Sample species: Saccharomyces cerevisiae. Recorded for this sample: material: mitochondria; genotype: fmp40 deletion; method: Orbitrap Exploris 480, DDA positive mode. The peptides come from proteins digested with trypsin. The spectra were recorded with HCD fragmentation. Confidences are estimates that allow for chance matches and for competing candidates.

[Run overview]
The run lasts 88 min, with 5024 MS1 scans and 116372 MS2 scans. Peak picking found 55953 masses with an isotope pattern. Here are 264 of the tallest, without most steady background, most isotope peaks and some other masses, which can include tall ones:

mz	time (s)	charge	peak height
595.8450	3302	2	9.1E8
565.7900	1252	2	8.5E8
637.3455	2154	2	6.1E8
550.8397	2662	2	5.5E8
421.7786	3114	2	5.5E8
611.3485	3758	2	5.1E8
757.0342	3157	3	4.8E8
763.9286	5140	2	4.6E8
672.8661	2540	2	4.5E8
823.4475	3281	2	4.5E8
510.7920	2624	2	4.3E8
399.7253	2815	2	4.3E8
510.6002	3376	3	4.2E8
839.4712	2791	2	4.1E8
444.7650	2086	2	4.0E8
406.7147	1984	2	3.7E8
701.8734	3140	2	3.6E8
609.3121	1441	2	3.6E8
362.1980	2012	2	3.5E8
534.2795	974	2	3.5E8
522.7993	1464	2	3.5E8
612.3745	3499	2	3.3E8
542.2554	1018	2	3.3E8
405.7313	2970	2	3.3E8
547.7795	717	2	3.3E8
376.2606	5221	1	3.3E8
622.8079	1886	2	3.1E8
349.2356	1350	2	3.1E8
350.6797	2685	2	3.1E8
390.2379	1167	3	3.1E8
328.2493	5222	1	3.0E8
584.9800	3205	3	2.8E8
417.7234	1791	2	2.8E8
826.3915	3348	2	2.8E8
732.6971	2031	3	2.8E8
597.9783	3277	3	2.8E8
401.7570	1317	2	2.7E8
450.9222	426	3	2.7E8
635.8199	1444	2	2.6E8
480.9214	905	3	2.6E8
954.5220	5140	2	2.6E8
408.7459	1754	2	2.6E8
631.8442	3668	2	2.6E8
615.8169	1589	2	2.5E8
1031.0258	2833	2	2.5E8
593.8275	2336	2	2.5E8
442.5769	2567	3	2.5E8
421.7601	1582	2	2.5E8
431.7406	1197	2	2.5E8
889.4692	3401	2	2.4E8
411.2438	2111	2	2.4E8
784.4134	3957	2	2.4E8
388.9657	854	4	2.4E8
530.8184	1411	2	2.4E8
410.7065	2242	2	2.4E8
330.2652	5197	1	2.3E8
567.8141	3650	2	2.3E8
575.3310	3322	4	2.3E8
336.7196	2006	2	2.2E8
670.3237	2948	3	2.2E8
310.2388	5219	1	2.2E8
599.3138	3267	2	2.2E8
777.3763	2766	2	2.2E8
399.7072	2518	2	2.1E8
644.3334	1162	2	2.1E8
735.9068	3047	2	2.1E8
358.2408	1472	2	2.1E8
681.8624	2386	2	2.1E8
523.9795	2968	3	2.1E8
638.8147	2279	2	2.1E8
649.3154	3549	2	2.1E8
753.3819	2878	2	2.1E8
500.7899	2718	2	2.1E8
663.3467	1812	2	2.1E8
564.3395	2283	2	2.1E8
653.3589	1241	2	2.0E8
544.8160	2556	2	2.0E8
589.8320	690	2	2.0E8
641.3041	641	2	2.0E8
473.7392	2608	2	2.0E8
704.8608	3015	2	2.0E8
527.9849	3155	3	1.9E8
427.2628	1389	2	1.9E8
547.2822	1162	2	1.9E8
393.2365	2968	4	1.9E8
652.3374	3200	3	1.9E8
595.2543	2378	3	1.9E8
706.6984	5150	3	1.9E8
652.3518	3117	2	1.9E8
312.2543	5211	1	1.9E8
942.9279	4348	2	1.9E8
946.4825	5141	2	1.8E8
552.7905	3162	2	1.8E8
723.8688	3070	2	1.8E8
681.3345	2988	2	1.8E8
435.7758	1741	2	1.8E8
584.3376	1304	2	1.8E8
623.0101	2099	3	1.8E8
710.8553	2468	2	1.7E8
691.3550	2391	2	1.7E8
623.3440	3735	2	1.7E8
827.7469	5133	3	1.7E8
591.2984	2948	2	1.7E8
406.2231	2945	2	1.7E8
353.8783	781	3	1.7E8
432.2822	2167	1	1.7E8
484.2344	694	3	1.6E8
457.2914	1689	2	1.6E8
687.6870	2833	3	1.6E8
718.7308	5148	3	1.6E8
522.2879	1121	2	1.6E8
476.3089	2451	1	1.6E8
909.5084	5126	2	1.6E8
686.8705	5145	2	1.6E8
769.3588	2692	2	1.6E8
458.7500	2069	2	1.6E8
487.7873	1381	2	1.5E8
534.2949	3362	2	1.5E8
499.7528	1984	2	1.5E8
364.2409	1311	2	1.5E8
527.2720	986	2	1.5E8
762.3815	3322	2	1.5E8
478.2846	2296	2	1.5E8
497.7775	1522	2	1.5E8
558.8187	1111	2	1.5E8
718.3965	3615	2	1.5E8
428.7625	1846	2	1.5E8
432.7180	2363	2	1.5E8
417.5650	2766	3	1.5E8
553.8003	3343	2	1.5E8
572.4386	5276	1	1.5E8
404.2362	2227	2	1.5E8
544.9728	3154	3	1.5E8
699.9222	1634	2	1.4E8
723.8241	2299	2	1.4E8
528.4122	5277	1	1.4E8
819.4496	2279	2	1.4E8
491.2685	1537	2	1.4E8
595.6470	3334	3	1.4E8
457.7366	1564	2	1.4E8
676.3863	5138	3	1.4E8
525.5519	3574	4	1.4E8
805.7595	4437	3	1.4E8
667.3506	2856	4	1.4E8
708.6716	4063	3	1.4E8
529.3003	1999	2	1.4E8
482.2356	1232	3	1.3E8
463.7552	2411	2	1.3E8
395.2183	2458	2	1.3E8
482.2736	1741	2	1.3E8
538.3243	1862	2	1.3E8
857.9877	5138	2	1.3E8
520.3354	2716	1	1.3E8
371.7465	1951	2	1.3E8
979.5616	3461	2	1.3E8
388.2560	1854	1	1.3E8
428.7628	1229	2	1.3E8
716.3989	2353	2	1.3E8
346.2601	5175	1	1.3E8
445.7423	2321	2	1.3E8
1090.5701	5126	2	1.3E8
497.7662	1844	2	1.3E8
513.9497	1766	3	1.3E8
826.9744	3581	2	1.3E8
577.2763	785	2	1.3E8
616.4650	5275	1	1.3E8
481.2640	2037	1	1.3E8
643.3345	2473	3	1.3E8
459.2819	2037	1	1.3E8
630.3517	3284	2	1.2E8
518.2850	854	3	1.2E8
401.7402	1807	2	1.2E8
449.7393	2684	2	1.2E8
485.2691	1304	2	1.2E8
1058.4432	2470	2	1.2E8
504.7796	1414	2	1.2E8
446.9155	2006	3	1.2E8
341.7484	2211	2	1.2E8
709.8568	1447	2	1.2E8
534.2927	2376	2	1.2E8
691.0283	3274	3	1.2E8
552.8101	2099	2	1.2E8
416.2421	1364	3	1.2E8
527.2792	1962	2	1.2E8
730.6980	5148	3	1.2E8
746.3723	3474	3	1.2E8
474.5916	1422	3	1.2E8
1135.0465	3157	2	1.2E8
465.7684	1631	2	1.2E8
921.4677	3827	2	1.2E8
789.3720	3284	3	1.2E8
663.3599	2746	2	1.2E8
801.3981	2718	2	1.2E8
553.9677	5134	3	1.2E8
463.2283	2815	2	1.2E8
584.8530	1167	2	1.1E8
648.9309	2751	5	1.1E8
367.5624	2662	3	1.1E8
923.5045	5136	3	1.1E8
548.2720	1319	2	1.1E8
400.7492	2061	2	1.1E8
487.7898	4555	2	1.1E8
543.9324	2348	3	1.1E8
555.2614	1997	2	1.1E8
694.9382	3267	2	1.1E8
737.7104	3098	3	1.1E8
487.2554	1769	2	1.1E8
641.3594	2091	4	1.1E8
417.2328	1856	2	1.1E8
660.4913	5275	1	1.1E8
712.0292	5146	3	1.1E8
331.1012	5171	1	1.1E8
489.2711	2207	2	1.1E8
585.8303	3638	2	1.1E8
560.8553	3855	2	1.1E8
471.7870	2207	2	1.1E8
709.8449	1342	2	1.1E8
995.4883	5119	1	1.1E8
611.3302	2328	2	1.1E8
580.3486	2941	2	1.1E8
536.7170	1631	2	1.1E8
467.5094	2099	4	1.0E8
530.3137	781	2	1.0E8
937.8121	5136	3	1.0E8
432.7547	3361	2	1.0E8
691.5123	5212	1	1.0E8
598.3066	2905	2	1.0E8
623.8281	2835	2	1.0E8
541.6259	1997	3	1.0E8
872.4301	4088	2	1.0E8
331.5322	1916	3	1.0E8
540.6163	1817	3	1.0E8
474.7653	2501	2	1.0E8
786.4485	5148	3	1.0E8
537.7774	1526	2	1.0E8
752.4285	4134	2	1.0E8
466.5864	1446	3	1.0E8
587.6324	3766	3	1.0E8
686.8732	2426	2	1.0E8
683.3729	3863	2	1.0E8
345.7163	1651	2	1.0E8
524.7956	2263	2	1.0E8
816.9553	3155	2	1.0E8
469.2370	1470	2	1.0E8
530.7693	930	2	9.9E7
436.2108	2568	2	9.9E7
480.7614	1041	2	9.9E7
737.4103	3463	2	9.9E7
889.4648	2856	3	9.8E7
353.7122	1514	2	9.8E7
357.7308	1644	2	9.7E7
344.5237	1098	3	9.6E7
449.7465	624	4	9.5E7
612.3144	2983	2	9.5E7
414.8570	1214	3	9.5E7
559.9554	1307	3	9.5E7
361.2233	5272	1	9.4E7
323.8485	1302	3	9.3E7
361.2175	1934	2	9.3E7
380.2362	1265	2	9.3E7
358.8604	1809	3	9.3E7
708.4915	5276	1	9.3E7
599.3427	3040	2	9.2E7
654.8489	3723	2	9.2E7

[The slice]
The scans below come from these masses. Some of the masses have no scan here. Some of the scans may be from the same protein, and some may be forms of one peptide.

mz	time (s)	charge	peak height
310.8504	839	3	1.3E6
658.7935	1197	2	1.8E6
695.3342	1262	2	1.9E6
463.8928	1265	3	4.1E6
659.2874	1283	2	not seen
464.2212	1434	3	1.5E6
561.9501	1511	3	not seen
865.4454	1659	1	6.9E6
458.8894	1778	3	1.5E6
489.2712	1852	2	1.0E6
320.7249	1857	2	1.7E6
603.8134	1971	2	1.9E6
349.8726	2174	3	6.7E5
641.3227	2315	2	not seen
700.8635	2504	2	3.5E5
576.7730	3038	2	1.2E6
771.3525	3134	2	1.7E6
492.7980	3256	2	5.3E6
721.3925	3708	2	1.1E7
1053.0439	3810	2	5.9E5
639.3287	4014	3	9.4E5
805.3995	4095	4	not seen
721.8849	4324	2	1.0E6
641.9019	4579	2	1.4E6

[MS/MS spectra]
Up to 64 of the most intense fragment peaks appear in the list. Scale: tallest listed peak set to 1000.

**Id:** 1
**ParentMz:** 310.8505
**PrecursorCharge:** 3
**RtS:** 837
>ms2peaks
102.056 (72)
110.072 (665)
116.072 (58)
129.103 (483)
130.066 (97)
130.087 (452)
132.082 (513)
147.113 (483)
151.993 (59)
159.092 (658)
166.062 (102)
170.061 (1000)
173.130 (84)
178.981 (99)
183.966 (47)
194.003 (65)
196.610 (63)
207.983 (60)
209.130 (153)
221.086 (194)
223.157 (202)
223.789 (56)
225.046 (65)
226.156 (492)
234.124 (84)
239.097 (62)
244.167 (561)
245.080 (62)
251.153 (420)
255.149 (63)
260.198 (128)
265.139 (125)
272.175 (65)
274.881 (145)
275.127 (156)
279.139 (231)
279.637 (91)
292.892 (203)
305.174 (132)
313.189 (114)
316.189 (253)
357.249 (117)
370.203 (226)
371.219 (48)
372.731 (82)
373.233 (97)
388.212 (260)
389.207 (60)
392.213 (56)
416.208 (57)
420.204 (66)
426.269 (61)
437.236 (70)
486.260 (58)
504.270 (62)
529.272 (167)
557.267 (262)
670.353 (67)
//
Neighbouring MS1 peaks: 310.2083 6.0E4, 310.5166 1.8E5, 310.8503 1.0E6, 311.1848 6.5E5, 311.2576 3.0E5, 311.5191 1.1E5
Possible sequences:
1) WLHHLPK	99%
From: Cytochrome c mitochondrial import factor CYC2 (CYC2, P38909)
Fragment annotation:
- 110.07: imm. H
- 129.10: y1-H2O
- 130.09: y1-NH3
- 147.11: y1
- 159.09: imm. W
- 226.16: y2-H2O
- 244.17: y2
- 272.18: a2
- 305.17: prec-NH3^3
- 316.19: y5^2
- 357.25: y3
- 372.73: y6^2
- 388.21: int. LHH
- 437.24: b3

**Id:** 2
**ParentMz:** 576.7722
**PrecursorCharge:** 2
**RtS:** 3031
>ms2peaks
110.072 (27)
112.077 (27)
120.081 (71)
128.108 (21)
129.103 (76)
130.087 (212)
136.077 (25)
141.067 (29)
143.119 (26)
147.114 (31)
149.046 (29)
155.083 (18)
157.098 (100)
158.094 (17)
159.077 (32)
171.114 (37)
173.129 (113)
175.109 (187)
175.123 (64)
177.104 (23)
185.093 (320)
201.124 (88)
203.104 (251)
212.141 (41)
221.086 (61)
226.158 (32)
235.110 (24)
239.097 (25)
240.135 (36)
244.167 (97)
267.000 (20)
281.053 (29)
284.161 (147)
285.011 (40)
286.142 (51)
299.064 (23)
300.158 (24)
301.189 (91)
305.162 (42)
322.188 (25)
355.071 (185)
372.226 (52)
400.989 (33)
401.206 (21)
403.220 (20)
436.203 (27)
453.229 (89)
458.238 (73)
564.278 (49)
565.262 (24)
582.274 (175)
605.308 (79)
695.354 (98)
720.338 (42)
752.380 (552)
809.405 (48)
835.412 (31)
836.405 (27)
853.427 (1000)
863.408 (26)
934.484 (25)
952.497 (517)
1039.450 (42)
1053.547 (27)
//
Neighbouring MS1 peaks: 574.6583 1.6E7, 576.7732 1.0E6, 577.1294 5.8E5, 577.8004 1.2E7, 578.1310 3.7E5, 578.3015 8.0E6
Possible sequences:
1) LGDFDFPADR	90%
From: Mitochondrial translation factor 2 (MTF2, P10849)
Fragment annotation:
- 120.08: imm. F
- 143.12: a2
- 158.09: y1-NH3
- 171.11: b2
- 175.12: y1
- 286.14: b3
- 458.24: y4
- 605.31: y5
- 720.34: y6
- 863.41: b8
- 1039.45: y9

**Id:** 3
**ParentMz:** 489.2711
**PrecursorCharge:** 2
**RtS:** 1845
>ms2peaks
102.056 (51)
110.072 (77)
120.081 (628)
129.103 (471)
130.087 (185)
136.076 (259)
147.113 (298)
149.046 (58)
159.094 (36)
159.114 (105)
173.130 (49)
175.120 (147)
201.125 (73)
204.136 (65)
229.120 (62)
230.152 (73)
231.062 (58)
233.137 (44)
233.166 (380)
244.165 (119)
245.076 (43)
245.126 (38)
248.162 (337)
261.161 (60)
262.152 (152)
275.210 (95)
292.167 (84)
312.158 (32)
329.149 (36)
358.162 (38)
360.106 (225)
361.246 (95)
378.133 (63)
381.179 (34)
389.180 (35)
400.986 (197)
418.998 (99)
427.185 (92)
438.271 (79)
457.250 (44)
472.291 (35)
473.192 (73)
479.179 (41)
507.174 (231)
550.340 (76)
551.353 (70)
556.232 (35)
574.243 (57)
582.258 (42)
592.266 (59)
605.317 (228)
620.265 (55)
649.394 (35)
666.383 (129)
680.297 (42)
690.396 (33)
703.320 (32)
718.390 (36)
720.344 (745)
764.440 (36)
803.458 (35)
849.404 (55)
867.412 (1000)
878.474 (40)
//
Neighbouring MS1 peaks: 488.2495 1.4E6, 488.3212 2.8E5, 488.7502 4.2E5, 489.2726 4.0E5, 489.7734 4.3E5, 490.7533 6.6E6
Possible sequences:
1) [Gln->pyro-Glu]-QSLDIYKK	99%
From: Mitochondrial translation factor 2 (MTF2, P10849)
Fragment annotation:
- 129.10: y1-H2O
- 130.09: y1-NH3
- 136.08: imm. Y
- 147.11: y1
- 275.21: y2
- 312.16: b3
- 427.19: b4
- 438.27: y3
- 551.35: y4
- 666.38: y5
- 703.32: b6

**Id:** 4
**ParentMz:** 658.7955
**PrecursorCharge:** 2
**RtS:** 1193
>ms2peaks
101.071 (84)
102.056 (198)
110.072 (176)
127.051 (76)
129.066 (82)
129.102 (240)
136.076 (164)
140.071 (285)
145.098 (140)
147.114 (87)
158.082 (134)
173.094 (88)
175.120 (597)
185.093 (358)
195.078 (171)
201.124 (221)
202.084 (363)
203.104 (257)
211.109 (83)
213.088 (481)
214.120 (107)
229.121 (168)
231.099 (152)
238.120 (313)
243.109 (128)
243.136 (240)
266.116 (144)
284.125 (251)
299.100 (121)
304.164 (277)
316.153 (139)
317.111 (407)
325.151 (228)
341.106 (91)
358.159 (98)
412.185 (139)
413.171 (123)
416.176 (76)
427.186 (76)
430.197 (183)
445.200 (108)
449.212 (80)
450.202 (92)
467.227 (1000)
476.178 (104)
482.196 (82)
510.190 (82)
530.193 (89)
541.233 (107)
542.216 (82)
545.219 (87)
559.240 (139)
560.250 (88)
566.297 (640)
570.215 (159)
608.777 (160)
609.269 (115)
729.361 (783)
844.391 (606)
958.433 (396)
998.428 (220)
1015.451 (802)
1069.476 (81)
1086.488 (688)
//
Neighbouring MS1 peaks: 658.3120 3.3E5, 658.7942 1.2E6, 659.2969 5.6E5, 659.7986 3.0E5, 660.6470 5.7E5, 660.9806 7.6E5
Possible sequences:
1) ETAGNDYVYER	99%
From: Mitochondrial translation factor 2 (MTF2, P10849)
Fragment annotation:
- 101.07: int. AG-CO
- 102.06: a1
- 129.07: int. AG
- 136.08: imm. Y
- 145.10: int. TA-CO
- 173.09: int. TA
- 175.12: y1
- 203.10: a2
- 213.09: b2-H2O
- 231.10: b2
- 243.11: int. AGN
- 284.13: b3-H2O
- 304.16: y2
- 449.21: y3-H2O
- 450.20: y3-NH3
- 467.23: y3
- 541.23: int. DYVY
- 566.30: y4
- 570.22: b6-H2O
- 729.36: y5
- 844.39: y6
- 958.43: y7
- 998.43: y8-NH3
- 1015.45: y8
- 1086.49: y9

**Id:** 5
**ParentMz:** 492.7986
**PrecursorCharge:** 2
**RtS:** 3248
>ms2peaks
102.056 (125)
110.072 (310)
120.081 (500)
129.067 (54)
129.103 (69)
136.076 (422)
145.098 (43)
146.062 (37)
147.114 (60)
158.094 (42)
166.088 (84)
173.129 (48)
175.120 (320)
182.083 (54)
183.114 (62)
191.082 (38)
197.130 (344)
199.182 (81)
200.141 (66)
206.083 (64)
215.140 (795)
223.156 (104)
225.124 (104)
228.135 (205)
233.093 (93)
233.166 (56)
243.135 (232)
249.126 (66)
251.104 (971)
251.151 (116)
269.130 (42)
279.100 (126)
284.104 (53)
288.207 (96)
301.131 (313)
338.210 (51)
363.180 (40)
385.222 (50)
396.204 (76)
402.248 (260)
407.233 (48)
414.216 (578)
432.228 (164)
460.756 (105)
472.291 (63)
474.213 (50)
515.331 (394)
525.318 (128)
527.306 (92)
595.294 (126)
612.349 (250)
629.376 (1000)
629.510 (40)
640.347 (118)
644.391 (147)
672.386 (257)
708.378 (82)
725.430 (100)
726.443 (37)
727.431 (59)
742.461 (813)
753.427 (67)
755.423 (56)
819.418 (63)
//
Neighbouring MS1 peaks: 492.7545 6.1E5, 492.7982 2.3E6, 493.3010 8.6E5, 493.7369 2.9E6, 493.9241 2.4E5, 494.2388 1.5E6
Possible sequences:
1) ELLNLNLR	99%
From: Mitochondrial translation factor 2 (MTF2, P10849)
Fragment annotation:
- 102.06: a1
- 158.09: y1-NH3
- 175.12: y1
- 200.14: int. LN-CO
- 215.14: a2
- 225.12: b2-H2O
- 228.14: int. LN
- 243.14: b2
- 288.21: y2
- 338.21: b3-H2O
- 385.22: y3-NH3
- 402.25: y3
- 515.33: y4
- 612.35: y5-NH3
- 629.38: y5
- 725.43: y6-NH3
- 742.46: y6

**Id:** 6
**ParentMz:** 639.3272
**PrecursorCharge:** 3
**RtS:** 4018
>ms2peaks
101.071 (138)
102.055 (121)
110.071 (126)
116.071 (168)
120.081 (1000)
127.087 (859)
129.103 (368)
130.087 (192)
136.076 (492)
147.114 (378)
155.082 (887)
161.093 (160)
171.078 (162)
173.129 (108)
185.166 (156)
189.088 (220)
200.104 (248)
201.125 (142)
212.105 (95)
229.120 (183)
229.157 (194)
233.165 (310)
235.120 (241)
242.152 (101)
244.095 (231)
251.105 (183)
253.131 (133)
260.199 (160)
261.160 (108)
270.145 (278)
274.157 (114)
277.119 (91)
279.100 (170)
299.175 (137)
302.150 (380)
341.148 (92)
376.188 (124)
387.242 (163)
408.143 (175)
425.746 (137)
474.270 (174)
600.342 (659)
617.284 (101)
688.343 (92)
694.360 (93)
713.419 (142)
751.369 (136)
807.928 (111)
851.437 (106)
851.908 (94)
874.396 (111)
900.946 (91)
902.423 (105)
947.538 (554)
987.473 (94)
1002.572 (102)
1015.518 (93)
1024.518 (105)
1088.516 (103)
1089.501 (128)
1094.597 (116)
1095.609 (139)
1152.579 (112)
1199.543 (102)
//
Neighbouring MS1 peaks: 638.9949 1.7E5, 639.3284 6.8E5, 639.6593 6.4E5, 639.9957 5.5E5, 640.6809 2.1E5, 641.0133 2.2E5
Possible sequences:
1) GPFIDYEFPHLPNELK	99%
From: Cytochrome c mitochondrial import factor CYC2 (CYC2, P38909)
Fragment annotation:
- 102.06: imm. E
- 110.07: imm. H
- 120.08: imm. F
- 127.09: a2
- 129.10: y1-H2O
- 130.09: y1-NH3
- 136.08: imm. Y
- 147.11: y1
- 155.08: b2
- 201.13: int. ID-CO
- 212.11: int. PN
- 229.12: int. ID
- 233.17: int. FI-CO
- 235.12: int. PH
- 244.10: int. NE
- 251.11: int. DY-CO
- 260.20: y2
- 261.16: int. FI
- 274.16: a3
- 277.12: int. EF
- 279.10: int. DY
- 302.15: b3
- 341.15: int. PNE
- 376.19: int. FID
- 408.14: int. DYE
- 425.75: y7^2
- 474.27: y8^2
- 600.34: y5
- 688.34: int. PHLPNE
- 713.42: y6
- 751.37: y12^2
- 807.93: y13^2
- 947.54: y8
- 1094.60: y9
- 1095.61: y9 M+1

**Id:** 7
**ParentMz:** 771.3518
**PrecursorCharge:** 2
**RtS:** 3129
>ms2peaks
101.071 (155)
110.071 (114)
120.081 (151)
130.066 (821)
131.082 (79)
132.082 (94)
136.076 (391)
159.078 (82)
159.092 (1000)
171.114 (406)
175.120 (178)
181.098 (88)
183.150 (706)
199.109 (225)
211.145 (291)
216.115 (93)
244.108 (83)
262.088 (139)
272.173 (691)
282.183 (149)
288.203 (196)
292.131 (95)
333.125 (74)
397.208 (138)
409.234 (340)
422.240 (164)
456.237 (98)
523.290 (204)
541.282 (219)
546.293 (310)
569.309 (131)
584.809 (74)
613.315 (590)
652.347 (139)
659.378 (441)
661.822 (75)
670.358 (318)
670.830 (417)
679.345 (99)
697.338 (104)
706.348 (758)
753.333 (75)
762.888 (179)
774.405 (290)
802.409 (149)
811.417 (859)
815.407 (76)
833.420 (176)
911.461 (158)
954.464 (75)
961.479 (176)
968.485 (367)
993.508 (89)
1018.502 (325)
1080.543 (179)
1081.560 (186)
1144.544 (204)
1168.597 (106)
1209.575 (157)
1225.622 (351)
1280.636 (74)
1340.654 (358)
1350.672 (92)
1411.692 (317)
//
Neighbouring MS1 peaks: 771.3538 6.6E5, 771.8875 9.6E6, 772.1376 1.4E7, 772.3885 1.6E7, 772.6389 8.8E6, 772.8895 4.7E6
Possible sequences:
1) M[Oxidation]NAESSNIFEDIR	90%
From: Mitochondrial translation factor 2 (MTF2, P10849)
Fragment annotation:
- 120.08: imm. F
- 175.12: y1
- 262.09: b2
- 288.20: y2
- 333.13: b3
- 679.35: y5
- 993.51: y8
- 1080.54: y9
- 1209.58: y10
- 1280.64: y11

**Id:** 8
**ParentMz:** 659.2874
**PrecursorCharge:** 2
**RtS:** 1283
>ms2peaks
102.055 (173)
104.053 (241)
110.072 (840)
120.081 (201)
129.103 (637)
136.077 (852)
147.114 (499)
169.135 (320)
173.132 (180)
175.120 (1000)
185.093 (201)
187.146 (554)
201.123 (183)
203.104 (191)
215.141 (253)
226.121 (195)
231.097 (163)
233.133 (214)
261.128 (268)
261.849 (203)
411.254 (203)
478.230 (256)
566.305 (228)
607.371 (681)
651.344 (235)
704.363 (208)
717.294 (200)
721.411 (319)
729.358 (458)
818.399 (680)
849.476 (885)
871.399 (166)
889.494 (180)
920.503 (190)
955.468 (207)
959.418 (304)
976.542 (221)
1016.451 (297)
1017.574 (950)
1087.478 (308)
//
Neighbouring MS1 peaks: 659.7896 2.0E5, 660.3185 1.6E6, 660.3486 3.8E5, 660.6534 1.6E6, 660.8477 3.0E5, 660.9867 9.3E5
Relative to scan 4, this peptide measures about 0.98 Da heavier. Shared peaks include scan 4's b2, y1, y4 and y5. Moved by the same mass: scan 4's y7 to 959.42, y8 to 1016.45, y9 to 1087.48.
Possible sequences:
1) ETAGN[Deamidated]DYVYER	95%
From: Mitochondrial translation factor 2 (MTF2, P10849)
Fragment annotation:
- 102.06: a1
- 136.08: imm. Y
- 175.12: y1
- 203.10: a2
- 231.10: b2
- 566.31: y4
- 729.36: y5
- 959.42: y7
- 1016.45: y8
- 1087.48: y9

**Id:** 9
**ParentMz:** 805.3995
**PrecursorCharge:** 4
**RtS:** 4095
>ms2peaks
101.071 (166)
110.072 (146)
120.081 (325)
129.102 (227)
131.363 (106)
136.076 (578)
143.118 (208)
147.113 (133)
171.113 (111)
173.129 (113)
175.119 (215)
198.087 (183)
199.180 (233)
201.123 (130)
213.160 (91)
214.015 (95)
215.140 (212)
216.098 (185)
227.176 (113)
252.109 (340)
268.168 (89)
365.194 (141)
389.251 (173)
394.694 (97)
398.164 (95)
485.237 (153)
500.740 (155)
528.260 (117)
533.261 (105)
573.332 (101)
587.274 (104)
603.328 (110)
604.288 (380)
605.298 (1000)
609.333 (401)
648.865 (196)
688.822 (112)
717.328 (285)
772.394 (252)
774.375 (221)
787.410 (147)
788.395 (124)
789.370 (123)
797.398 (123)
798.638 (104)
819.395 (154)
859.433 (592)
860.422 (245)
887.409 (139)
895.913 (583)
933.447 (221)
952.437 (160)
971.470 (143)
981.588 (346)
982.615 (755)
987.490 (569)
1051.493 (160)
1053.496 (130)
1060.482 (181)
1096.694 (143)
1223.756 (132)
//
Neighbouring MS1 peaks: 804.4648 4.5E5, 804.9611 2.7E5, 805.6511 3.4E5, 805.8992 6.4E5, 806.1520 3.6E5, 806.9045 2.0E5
Possible sequences:
1) NHLYSTFHTFQGIEDLGTGIQSYGYITR	99%
From: Probable circularly permuted 1,3-beta-glucanase YJL171C (TOH1, P46992)
Fragment annotation:
- 101.07: imm. Q
- 110.07: imm. H
- 120.08: imm. F
- 136.08: imm. Y
- 143.12: int. GI-CO
- 171.11: int. GI
- 175.12: y1
- 198.09: int. QS-H2O
- 215.14: int. IT
- 216.10: int. QS
- 252.11: b2
- 365.19: b3
- 389.25: y3
- 485.24: y8-H2O^2
- 500.74: b8^2
- 528.26: b4
- 609.33: y5
- 688.82: b11^2
- 717.33: b12^2
- 772.39: y6
- 859.43: y7
- 887.41: b15-NH3^2
- 895.91: b15^2
- 987.49: y8
- 1051.49: b19-NH3^2

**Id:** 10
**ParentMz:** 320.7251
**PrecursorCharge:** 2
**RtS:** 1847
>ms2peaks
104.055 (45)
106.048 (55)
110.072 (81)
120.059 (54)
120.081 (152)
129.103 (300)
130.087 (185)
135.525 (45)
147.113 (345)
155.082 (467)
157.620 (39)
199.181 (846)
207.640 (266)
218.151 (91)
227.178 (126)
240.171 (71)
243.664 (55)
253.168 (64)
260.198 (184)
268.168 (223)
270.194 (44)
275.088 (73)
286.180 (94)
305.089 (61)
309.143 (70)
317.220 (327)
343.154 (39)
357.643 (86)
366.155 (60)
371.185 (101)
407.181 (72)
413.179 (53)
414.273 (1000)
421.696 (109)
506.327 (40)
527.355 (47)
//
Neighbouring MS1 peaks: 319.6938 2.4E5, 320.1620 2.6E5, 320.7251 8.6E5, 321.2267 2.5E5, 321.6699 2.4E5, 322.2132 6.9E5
Possible sequences: no confident match

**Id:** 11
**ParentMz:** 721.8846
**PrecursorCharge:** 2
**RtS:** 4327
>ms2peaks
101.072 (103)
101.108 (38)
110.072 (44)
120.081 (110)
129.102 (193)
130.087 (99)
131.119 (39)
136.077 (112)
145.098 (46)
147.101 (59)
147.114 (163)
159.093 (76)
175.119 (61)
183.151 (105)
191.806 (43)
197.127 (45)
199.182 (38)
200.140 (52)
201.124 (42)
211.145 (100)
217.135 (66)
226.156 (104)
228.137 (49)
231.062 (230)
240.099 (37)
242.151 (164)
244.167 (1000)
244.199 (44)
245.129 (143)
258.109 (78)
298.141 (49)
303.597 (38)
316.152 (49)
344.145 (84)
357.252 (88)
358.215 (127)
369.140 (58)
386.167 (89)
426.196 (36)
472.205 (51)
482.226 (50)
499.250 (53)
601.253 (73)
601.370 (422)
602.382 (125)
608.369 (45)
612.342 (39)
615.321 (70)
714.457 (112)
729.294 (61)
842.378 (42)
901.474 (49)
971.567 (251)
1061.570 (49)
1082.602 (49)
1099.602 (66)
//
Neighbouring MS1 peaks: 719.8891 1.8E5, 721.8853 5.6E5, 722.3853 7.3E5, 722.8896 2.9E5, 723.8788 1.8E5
Possible sequences:
1) N[Deamidated]DLQEQLPFIPK	98%
From: Large ribosomal subunit protein mL49 (IMG2, P25642)
Fragment annotation:
- 101.07: imm. Q
- 101.11: imm. K
- 120.08: imm. F
- 129.10: y1-H2O
- 130.09: y1-NH3
- 147.11: y1
- 183.15: int. LP-CO
- 211.15: int. LP
- 217.14: int. PF-CO
- 226.16: y2-H2O
- 231.06: b2
- 240.10: int. QE-H2O
- 242.15: int. LQ
- 244.17: y2
- 245.13: int. PF
- 258.11: int. QE
- 316.15: a3
- 344.15: b3
- 357.25: y3
- 358.22: int. LPF
- 386.17: int. QEQ
- 472.21: b4
- 499.25: int. LQEQ
- 601.25: b5
- 601.37: y5
- 714.46: y6
- 729.29: b6
- 842.38: b7
- 971.57: y8
- 1082.60: y9-NH3
- 1099.60: y9

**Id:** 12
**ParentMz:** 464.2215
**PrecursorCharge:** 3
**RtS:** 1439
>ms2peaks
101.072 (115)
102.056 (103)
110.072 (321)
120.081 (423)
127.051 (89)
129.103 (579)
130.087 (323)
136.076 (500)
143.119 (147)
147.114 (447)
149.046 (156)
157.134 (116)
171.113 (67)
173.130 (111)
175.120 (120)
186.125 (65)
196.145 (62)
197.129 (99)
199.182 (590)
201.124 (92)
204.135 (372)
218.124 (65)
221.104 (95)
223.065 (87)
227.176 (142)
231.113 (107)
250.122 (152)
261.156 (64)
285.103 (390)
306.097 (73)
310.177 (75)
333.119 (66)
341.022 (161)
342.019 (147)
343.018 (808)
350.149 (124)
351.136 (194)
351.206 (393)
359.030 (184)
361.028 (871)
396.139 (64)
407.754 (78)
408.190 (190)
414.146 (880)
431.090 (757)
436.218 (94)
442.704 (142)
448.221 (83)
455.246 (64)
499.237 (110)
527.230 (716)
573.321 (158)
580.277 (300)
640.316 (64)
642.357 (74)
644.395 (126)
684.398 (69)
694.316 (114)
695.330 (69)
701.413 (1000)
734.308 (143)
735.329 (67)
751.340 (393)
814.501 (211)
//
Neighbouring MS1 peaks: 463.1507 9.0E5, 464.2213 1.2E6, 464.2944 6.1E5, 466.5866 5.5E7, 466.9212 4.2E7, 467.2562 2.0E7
Possible sequences:
1) M[Oxidation]HELIGNNN[Deamidated]FGK	50%
2) M[Oxidation]HELIGNN[Deamidated]NFGK	45%
The site of the modification is ambiguous.
From: Large ribosomal subunit protein mL49 (IMG2, P25642)
Fragment annotation, taking the likeliest candidate:
- 102.06: imm. E
- 110.07: imm. H
- 120.08: imm. F
- 129.10: y1-H2O
- 130.09: y1-NH3
- 147.11: y1
- 186.13: y2-H2O
- 204.14: y2
- 221.10: b2-CH4SO
- 285.10: b2
- 350.15: b3-CH4SO
- 351.21: y3
- 396.14: b3-H2O
- 414.15: b3
- 448.22: y4-H2O
- 499.24: a4
- 527.23: b4
- 580.28: y5
- 640.32: b5
- 694.32: y6
- 734.31: y7-NH3
- 751.34: y7

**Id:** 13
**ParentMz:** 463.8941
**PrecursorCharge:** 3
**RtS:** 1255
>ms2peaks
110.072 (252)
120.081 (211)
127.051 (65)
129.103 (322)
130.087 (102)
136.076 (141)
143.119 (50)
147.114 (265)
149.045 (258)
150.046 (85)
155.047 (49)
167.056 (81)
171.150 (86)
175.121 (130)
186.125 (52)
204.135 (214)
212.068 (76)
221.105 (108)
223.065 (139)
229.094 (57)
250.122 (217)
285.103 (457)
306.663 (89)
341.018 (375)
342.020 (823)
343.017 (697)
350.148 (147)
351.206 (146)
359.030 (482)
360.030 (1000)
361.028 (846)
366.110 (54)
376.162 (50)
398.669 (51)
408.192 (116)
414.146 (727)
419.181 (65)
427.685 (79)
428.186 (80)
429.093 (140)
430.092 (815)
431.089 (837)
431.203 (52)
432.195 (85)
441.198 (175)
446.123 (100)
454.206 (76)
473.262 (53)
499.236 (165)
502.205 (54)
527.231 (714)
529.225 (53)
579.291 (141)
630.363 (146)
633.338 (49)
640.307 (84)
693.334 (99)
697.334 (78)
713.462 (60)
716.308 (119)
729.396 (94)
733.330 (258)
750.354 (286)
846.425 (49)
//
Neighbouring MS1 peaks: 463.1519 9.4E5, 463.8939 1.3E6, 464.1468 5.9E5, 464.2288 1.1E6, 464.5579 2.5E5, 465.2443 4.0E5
Possible sequences:
1) M[Oxidation]HELIGNNNFGK	99%
From: Large ribosomal subunit protein mL49 (IMG2, P25642)
Fragment annotation:
- 110.07: imm. H
- 120.08: imm. F
- 129.10: y1-H2O
- 130.09: y1-NH3
- 147.11: y1
- 186.13: y2-H2O
- 204.14: y2
- 221.11: b2-CH4SO
- 285.10: b2
- 350.15: b3-CH4SO
- 351.21: y3
- 376.16: int. NNF
- 414.15: b3
- 454.21: b8-H2O^2
- 499.24: a4
- 527.23: b4
- 579.29: y5
- 633.34: b6-CH4SO
- 640.31: b5
- 693.33: y6
- 697.33: b6
- 733.33: y7-NH3
- 750.35: y7

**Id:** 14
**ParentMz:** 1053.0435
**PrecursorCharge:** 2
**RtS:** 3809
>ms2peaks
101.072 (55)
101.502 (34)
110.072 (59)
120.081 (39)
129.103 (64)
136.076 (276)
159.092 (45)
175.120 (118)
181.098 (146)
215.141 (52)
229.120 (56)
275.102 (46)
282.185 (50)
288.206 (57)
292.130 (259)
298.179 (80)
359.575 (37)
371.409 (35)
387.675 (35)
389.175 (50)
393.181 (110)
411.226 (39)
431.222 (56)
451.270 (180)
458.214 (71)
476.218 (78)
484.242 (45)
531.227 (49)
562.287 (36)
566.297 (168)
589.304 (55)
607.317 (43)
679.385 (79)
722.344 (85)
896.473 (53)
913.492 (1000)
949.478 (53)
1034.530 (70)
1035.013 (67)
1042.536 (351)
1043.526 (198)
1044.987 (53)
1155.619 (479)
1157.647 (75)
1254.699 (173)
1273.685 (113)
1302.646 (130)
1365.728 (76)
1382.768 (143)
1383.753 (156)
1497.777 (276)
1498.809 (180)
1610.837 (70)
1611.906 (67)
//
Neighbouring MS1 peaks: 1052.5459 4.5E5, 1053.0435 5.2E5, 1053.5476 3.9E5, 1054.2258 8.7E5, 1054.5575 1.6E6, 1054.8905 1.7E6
Possible sequences:
1) YQTTLDQVLEPHIDYLR selected as M+1	99%
From: Mitochondrial translation factor 2 (MTF2, P10849)
Fragment annotation:
- 101.07: imm. Q
- 110.07: imm. H
- 136.08: imm. Y
- 175.12: y1
- 215.14: int. TL
- 229.12: int. LD
- 275.10: b2-NH3
- 288.21: y2
- 292.13: b2
- 393.18: b3
- 451.27: y3
- 476.22: b4-H2O
- 566.30: y4
- 589.30: b5-H2O
- 607.32: b5
- 679.39: y5
- 722.34: b6
- 896.47: y7-NH3
- 913.49: y7
- 949.48: b8
- 1042.54: y8
- 1043.53: prec-H2O^2
- 1155.62: y9
- 1254.70: y10
- 1365.73: y11-NH3
- 1382.77: y11
- 1497.78: y12
- 1610.84: y13

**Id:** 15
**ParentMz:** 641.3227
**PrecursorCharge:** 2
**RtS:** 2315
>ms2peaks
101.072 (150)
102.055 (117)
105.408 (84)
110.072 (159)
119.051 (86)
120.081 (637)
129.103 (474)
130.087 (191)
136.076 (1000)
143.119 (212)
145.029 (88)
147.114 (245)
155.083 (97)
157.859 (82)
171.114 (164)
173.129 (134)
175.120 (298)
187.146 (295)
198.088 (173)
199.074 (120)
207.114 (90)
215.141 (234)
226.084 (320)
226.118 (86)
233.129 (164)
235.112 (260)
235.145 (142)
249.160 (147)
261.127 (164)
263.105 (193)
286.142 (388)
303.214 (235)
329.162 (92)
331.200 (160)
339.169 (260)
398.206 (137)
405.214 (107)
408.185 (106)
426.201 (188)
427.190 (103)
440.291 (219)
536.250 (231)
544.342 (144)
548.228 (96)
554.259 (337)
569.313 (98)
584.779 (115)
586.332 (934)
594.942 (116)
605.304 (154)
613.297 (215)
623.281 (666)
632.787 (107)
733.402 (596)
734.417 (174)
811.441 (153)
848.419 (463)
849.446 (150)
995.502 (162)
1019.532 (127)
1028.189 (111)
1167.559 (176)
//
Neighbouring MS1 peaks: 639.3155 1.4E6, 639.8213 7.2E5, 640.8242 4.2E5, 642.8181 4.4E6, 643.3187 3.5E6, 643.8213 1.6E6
Possible sequences:
1) LGDFDFPADRK selected as M+1	99%
From: Mitochondrial translation factor 2 (MTF2, P10849)
Fragment annotation:
- 120.08: imm. F
- 129.10: y1-H2O
- 130.09: y1-NH3
- 143.12: a2
- 147.11: y1
- 171.11: b2
- 286.14: b3
- 303.21: y2
- 548.23: b5
- 569.31: y5-NH3
- 586.33: y5
- 733.40: y6
- 848.42: y7
- 995.50: y8
- 1167.56: y10

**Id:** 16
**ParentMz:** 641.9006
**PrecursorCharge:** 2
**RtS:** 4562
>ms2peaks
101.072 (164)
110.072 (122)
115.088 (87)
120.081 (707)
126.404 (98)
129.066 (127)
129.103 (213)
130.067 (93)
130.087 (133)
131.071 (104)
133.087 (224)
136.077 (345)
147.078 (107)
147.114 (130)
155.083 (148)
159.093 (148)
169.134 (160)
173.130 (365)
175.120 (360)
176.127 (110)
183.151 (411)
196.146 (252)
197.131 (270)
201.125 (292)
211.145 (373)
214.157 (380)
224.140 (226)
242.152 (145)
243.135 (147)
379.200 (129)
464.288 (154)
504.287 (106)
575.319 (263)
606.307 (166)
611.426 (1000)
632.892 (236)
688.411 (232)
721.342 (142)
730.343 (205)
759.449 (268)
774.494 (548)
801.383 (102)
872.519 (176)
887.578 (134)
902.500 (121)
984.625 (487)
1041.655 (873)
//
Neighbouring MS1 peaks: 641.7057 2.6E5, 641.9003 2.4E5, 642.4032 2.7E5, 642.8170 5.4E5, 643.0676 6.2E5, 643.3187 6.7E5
Possible sequences:
1) QLGPLYPILLR	99%
From: Cytochrome c mitochondrial import factor CYC2 (CYC2, P38909)
Fragment annotation:
- 101.07: a1
- 136.08: imm. Y
- 155.08: int. GP
- 175.12: y1
- 183.15: int. PL-CO
- 211.15: int. PL
- 214.16: a2
- 224.14: b2-H2O
- 242.15: b2
- 379.20: b4-NH3
- 611.43: y5
- 632.89: prec-H2O^2
- 774.49: y6
- 887.58: y7
- 984.63: y8
- 1041.66: y9

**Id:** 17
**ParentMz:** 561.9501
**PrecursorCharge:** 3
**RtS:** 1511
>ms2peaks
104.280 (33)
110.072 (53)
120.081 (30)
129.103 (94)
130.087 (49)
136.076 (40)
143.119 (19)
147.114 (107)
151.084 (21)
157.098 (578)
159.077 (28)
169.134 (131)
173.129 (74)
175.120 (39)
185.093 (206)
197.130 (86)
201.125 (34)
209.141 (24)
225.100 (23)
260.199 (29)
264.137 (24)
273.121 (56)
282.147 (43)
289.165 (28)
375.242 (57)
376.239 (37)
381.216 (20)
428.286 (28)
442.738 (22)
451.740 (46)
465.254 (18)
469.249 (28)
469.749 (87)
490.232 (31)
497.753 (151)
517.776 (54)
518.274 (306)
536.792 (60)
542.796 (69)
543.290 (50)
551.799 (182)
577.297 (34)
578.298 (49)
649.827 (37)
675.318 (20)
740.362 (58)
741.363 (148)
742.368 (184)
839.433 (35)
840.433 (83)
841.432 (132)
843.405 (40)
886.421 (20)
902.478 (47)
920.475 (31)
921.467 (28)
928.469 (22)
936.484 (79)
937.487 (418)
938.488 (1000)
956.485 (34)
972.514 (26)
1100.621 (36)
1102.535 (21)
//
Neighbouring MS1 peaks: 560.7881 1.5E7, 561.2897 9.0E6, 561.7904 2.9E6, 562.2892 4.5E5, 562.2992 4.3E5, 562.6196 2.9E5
Possible sequences:
1) TGNLPVYSAYKN[Deamidated]GGNK	25%
2) TGNLPVYSAYKNGGN[Deamidated]K	5%
The site of the modification is ambiguous.
From: Large ribosomal subunit protein mL49 (IMG2, P25642), if the peptide is right
Fragment annotation, taking the likeliest candidate:
- 129.10: y1-H2O
- 130.09: y1-NH3
- 136.08: imm. Y
- 147.11: y1
- 159.08: b2
- 273.12: b3
- 465.25: b5-H2O
- 490.23: y5
- 649.83: y12^2
- 675.32: b13-NH3^2
- 886.42: b9-NH3
- 1102.54: y10

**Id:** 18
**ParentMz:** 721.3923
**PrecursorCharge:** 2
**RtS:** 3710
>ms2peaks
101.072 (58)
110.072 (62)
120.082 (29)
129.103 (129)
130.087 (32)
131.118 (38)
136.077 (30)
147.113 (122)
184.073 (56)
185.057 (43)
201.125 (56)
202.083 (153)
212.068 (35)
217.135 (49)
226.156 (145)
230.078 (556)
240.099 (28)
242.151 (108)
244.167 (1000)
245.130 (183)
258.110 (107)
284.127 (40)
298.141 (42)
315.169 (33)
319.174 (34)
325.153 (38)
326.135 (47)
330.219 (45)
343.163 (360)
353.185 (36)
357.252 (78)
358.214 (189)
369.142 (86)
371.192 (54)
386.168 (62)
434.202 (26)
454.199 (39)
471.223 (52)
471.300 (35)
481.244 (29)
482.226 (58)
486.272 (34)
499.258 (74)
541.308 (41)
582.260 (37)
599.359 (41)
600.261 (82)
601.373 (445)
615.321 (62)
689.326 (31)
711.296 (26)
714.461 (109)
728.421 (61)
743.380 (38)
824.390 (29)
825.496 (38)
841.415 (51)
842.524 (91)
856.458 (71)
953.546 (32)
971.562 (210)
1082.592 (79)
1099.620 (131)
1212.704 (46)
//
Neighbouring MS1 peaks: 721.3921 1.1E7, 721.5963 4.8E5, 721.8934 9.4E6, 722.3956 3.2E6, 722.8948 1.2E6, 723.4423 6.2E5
Compared with scan 11, this peptide measures about 0.98 Da lighter. Shared peaks include scan 11's y1, y2, y3, y5, y6, y8 and y9. Shifted by that mass: that scan's b2 to 230.08, b3 to 343.16, b4 to 471.22, b5 to 600.26.
Possible sequences:
1) NDLQEQLPFIPK	99%
From: Large ribosomal subunit protein mL49 (IMG2, P25642)
Fragment annotation:
- 101.07: imm. Q
- 120.08: imm. F
- 129.10: y1-H2O
- 130.09: y1-NH3
- 147.11: y1
- 202.08: a2
- 212.07: b2-H2O
- 217.14: int. PF-CO
- 226.16: y2-H2O
- 230.08: b2
- 240.10: int. QE-H2O
- 242.15: int. LQ
- 244.17: y2
- 245.13: int. PF
- 258.11: int. QE
- 315.17: a3
- 325.15: b3-H2O
- 326.14: b3-NH3
- 343.16: b3
- 353.19: int. LQE-H2O
- 357.25: y3
- 358.21: int. LPF
- 371.19: int. LQE
- 386.17: int. QEQ
- 454.20: b4-NH3
- 471.22: b4
- 471.30: int. LPFI
- 486.27: int. QLPF
- 541.31: y9-H2O^2
- 582.26: b5-H2O
- 600.26: b5
- 601.37: y5
- 711.30: b6-NH3
- 714.46: y6
- 824.39: b7-NH3
- 825.50: y7-NH3
- 841.42: b7
- 842.52: y7
- 953.55: y8-H2O
- 971.56: y8
- 1082.59: y9-NH3
- 1099.62: y9
- 1212.70: y10

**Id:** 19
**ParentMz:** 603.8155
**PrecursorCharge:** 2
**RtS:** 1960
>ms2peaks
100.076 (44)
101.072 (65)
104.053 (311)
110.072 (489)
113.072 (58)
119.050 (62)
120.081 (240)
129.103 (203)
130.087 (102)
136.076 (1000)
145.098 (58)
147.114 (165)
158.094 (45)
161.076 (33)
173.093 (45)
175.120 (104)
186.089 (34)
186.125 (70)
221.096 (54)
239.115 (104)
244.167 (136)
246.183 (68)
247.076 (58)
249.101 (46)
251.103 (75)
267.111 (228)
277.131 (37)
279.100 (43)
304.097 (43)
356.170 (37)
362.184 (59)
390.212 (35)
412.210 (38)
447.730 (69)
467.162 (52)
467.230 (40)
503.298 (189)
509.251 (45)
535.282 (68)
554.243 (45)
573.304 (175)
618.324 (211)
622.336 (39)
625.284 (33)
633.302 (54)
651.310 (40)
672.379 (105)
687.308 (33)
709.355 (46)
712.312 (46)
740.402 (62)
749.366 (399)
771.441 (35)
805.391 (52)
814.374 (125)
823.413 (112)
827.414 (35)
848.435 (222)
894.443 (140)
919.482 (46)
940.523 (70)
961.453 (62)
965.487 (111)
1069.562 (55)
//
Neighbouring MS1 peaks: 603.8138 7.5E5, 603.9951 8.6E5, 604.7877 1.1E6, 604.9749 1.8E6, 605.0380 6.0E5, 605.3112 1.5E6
Possible sequences:
1) HELSPSYFVK	99%
From: Cytochrome c mitochondrial import factor CYC2 (CYC2, P38909)
Fragment annotation:
- 110.07: imm. H
- 120.08: imm. F
- 129.10: y1-H2O
- 130.09: y1-NH3
- 136.08: imm. Y
- 147.11: y1
- 239.12: a2
- 246.18: y2
- 249.10: b2-H2O
- 251.10: int. SY
- 267.11: b2
- 362.18: b3-H2O
- 467.23: b4
- 535.28: y9^2
- 633.30: b6-H2O
- 651.31: b6
- 740.40: y6
- 814.37: b7
- 827.41: y7
- 940.52: y8
- 961.45: b8
- 1069.56: y9

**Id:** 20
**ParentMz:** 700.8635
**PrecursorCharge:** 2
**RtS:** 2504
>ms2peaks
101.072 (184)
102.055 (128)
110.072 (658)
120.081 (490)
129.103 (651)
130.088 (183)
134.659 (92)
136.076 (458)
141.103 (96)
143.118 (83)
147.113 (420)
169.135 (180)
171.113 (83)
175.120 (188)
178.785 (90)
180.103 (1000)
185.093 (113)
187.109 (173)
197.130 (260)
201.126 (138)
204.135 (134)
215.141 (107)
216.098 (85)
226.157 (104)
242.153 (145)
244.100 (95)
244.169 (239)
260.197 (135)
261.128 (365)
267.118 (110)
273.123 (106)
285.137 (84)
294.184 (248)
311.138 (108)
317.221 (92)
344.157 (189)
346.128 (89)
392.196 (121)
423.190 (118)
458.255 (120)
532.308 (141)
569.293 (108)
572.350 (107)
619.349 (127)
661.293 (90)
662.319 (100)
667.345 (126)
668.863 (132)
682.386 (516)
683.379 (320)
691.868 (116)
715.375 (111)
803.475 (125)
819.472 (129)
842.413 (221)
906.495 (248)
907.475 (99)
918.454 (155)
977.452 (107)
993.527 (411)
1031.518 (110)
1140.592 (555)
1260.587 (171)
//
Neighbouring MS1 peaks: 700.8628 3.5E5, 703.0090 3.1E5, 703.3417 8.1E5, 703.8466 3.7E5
Possible sequences:
1) LM[Oxidation]FSSSLSSQGIK	99%
From: Cytochrome c oxidase assembly protein COX18, mitochondrial (COX18, P53239)
Fragment annotation:
- 101.07: imm. Q
- 120.08: imm. F
- 129.10: y1-H2O
- 130.09: y1-NH3
- 147.11: y1
- 197.13: b2-CH4SO
- 260.20: y2
- 261.13: b2
- 273.12: int. SQG
- 317.22: y3
- 532.31: y5
- 619.35: y6
- 668.86: prec-CH4SO^2
- 691.87: prec-H2O^2
- 819.47: y8
- 906.50: y9
- 993.53: y10
- 1140.59: y11

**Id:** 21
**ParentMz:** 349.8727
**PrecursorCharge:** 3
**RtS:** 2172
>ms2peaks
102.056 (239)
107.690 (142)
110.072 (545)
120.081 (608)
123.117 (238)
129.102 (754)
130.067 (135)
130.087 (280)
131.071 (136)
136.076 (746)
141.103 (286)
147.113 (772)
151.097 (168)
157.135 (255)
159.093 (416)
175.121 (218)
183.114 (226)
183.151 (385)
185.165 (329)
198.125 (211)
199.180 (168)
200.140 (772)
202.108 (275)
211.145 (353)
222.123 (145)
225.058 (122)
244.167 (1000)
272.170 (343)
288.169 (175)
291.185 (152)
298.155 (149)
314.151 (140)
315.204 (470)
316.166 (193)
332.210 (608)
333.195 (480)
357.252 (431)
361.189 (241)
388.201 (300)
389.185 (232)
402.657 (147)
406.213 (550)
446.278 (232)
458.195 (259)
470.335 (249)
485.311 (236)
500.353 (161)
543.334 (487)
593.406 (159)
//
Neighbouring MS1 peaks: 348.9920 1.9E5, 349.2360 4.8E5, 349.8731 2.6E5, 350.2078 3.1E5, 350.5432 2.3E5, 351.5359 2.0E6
Possible sequences:
1) KYNVPLWK	99%
From: Cytochrome c oxidase assembly protein COX18, mitochondrial (COX18, P53239)
Fragment annotation:
- 129.10: y1-H2O
- 130.09: y1-NH3
- 136.08: imm. Y
- 147.11: y1
- 159.09: imm. W
- 272.17: y4^2
- 316.17: y2-NH3
- 333.20: y2
- 388.20: b3-H2O
- 389.19: b3-NH3
- 406.21: b3
- 446.28: y3
- 543.33: y4

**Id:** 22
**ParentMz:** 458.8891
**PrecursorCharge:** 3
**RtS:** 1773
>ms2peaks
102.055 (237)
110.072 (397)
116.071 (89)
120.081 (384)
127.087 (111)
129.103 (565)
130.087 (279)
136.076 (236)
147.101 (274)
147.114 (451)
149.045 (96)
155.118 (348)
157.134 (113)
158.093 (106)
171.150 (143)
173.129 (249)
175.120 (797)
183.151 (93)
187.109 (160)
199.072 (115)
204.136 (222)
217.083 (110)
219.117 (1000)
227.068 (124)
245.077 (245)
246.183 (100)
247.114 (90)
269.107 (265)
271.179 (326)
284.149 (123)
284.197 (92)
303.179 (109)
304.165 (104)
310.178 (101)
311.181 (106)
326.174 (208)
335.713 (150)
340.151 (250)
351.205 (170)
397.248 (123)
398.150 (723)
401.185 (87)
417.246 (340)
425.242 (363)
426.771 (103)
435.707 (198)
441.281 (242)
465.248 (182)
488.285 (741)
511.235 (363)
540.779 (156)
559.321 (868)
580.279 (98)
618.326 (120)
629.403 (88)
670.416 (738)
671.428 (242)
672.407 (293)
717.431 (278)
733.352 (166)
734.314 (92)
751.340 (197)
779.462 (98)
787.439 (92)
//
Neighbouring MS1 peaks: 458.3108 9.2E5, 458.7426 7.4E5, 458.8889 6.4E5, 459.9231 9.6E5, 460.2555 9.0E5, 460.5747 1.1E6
Against scan 13, this peptide measures about 15.01 Da lighter. Shared peaks include that scan's y1, y2 and y3.
Possible sequences:
1) MHELIGNN[Deamidated]NFGK	90%
From: Large ribosomal subunit protein mL49 (IMG2, P25642)
Fragment annotation:
- 102.06: imm. E
- 110.07: imm. H
- 120.08: imm. F
- 129.10: y1-H2O
- 130.09: y1-NH3
- 147.11: y1
- 187.11: y2-NH3
- 204.14: y2
- 247.11: b4-H2O^2
- 269.11: b2
- 284.20: int. LIG
- 351.21: y3
- 398.15: b3
- 465.25: y4
- 511.24: b4
- 580.28: y5
- 734.31: y7-NH3
- 751.34: y7

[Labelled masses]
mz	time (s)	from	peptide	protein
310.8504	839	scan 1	WLHHLPK	CYC2
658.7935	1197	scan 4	ETAGNDYVYER	MTF2
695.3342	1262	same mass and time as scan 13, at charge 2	M[Oxidation]HELIGNNNFGK	IMG2
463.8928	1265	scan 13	M[Oxidation]HELIGNNNFGK	IMG2
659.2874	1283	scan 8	ETAGN[Deamidated]DYVYER	MTF2
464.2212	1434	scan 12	M[Oxidation]HELIGNNN[Deamidated]FGK (site uncertain)	IMG2
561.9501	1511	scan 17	TGNLPVYSAYKN[Deamidated]GGNK (only a guess)	IMG2, if the peptide is right
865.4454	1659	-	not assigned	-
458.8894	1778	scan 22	MHELIGNN[Deamidated]NFGK	IMG2
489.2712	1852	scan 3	[Gln->pyro-Glu]-QSLDIYKK	MTF2
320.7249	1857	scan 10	not assigned	-
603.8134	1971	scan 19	HELSPSYFVK	CYC2
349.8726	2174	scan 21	KYNVPLWK	COX18
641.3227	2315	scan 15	LGDFDFPADRK selected as M+1	MTF2
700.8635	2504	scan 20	LM[Oxidation]FSSSLSSQGIK	COX18
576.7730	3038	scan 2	LGDFDFPADR	MTF2
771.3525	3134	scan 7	M[Oxidation]NAESSNIFEDIR	MTF2
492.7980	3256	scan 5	ELLNLNLR	MTF2
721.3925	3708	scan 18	NDLQEQLPFIPK	IMG2
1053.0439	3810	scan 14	YQTTLDQVLEPHIDYLR selected as M+1	MTF2
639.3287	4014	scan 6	GPFIDYEFPHLPNELK	CYC2
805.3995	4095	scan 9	NHLYSTFHTFQGIEDLGTGIQSYGYITR	TOH1
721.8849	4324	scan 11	N[Deamidated]DLQEQLPFIPK	IMG2
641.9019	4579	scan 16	QLGPLYPILLR	CYC2

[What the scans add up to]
- Scans 1, 6, 16 and 19: 4 peptides of Cytochrome c mitochondrial import factor CYC2 (CYC2, P38909). These scans cover residues 58-67, 162-168, 176-191 and 259-269 of its 366 residues.
- Scans 2, 3, 4, 5, 7, 8, 14 and 15: 7 peptides of Mitochondrial translation factor 2 (MTF2, P10849). These scans cover residues 122-132, 167-174, 207-223, 238-245, 254-266 and 294-304 of its 440 residues.
- Scans 11, 12, 13, 18 and 22: 2 peptides of Large ribosomal subunit protein mL49 (IMG2, P25642). These scans cover residues 52-63 and 105-116 of its 146 residues. Scan 17 may belong here too.
- Scans 20 and 21: 2 peptides of Cytochrome c oxidase assembly protein COX18, mitochondrial (COX18, P53239). These scans cover residues 158-165 and 240-252 of its 316 residues.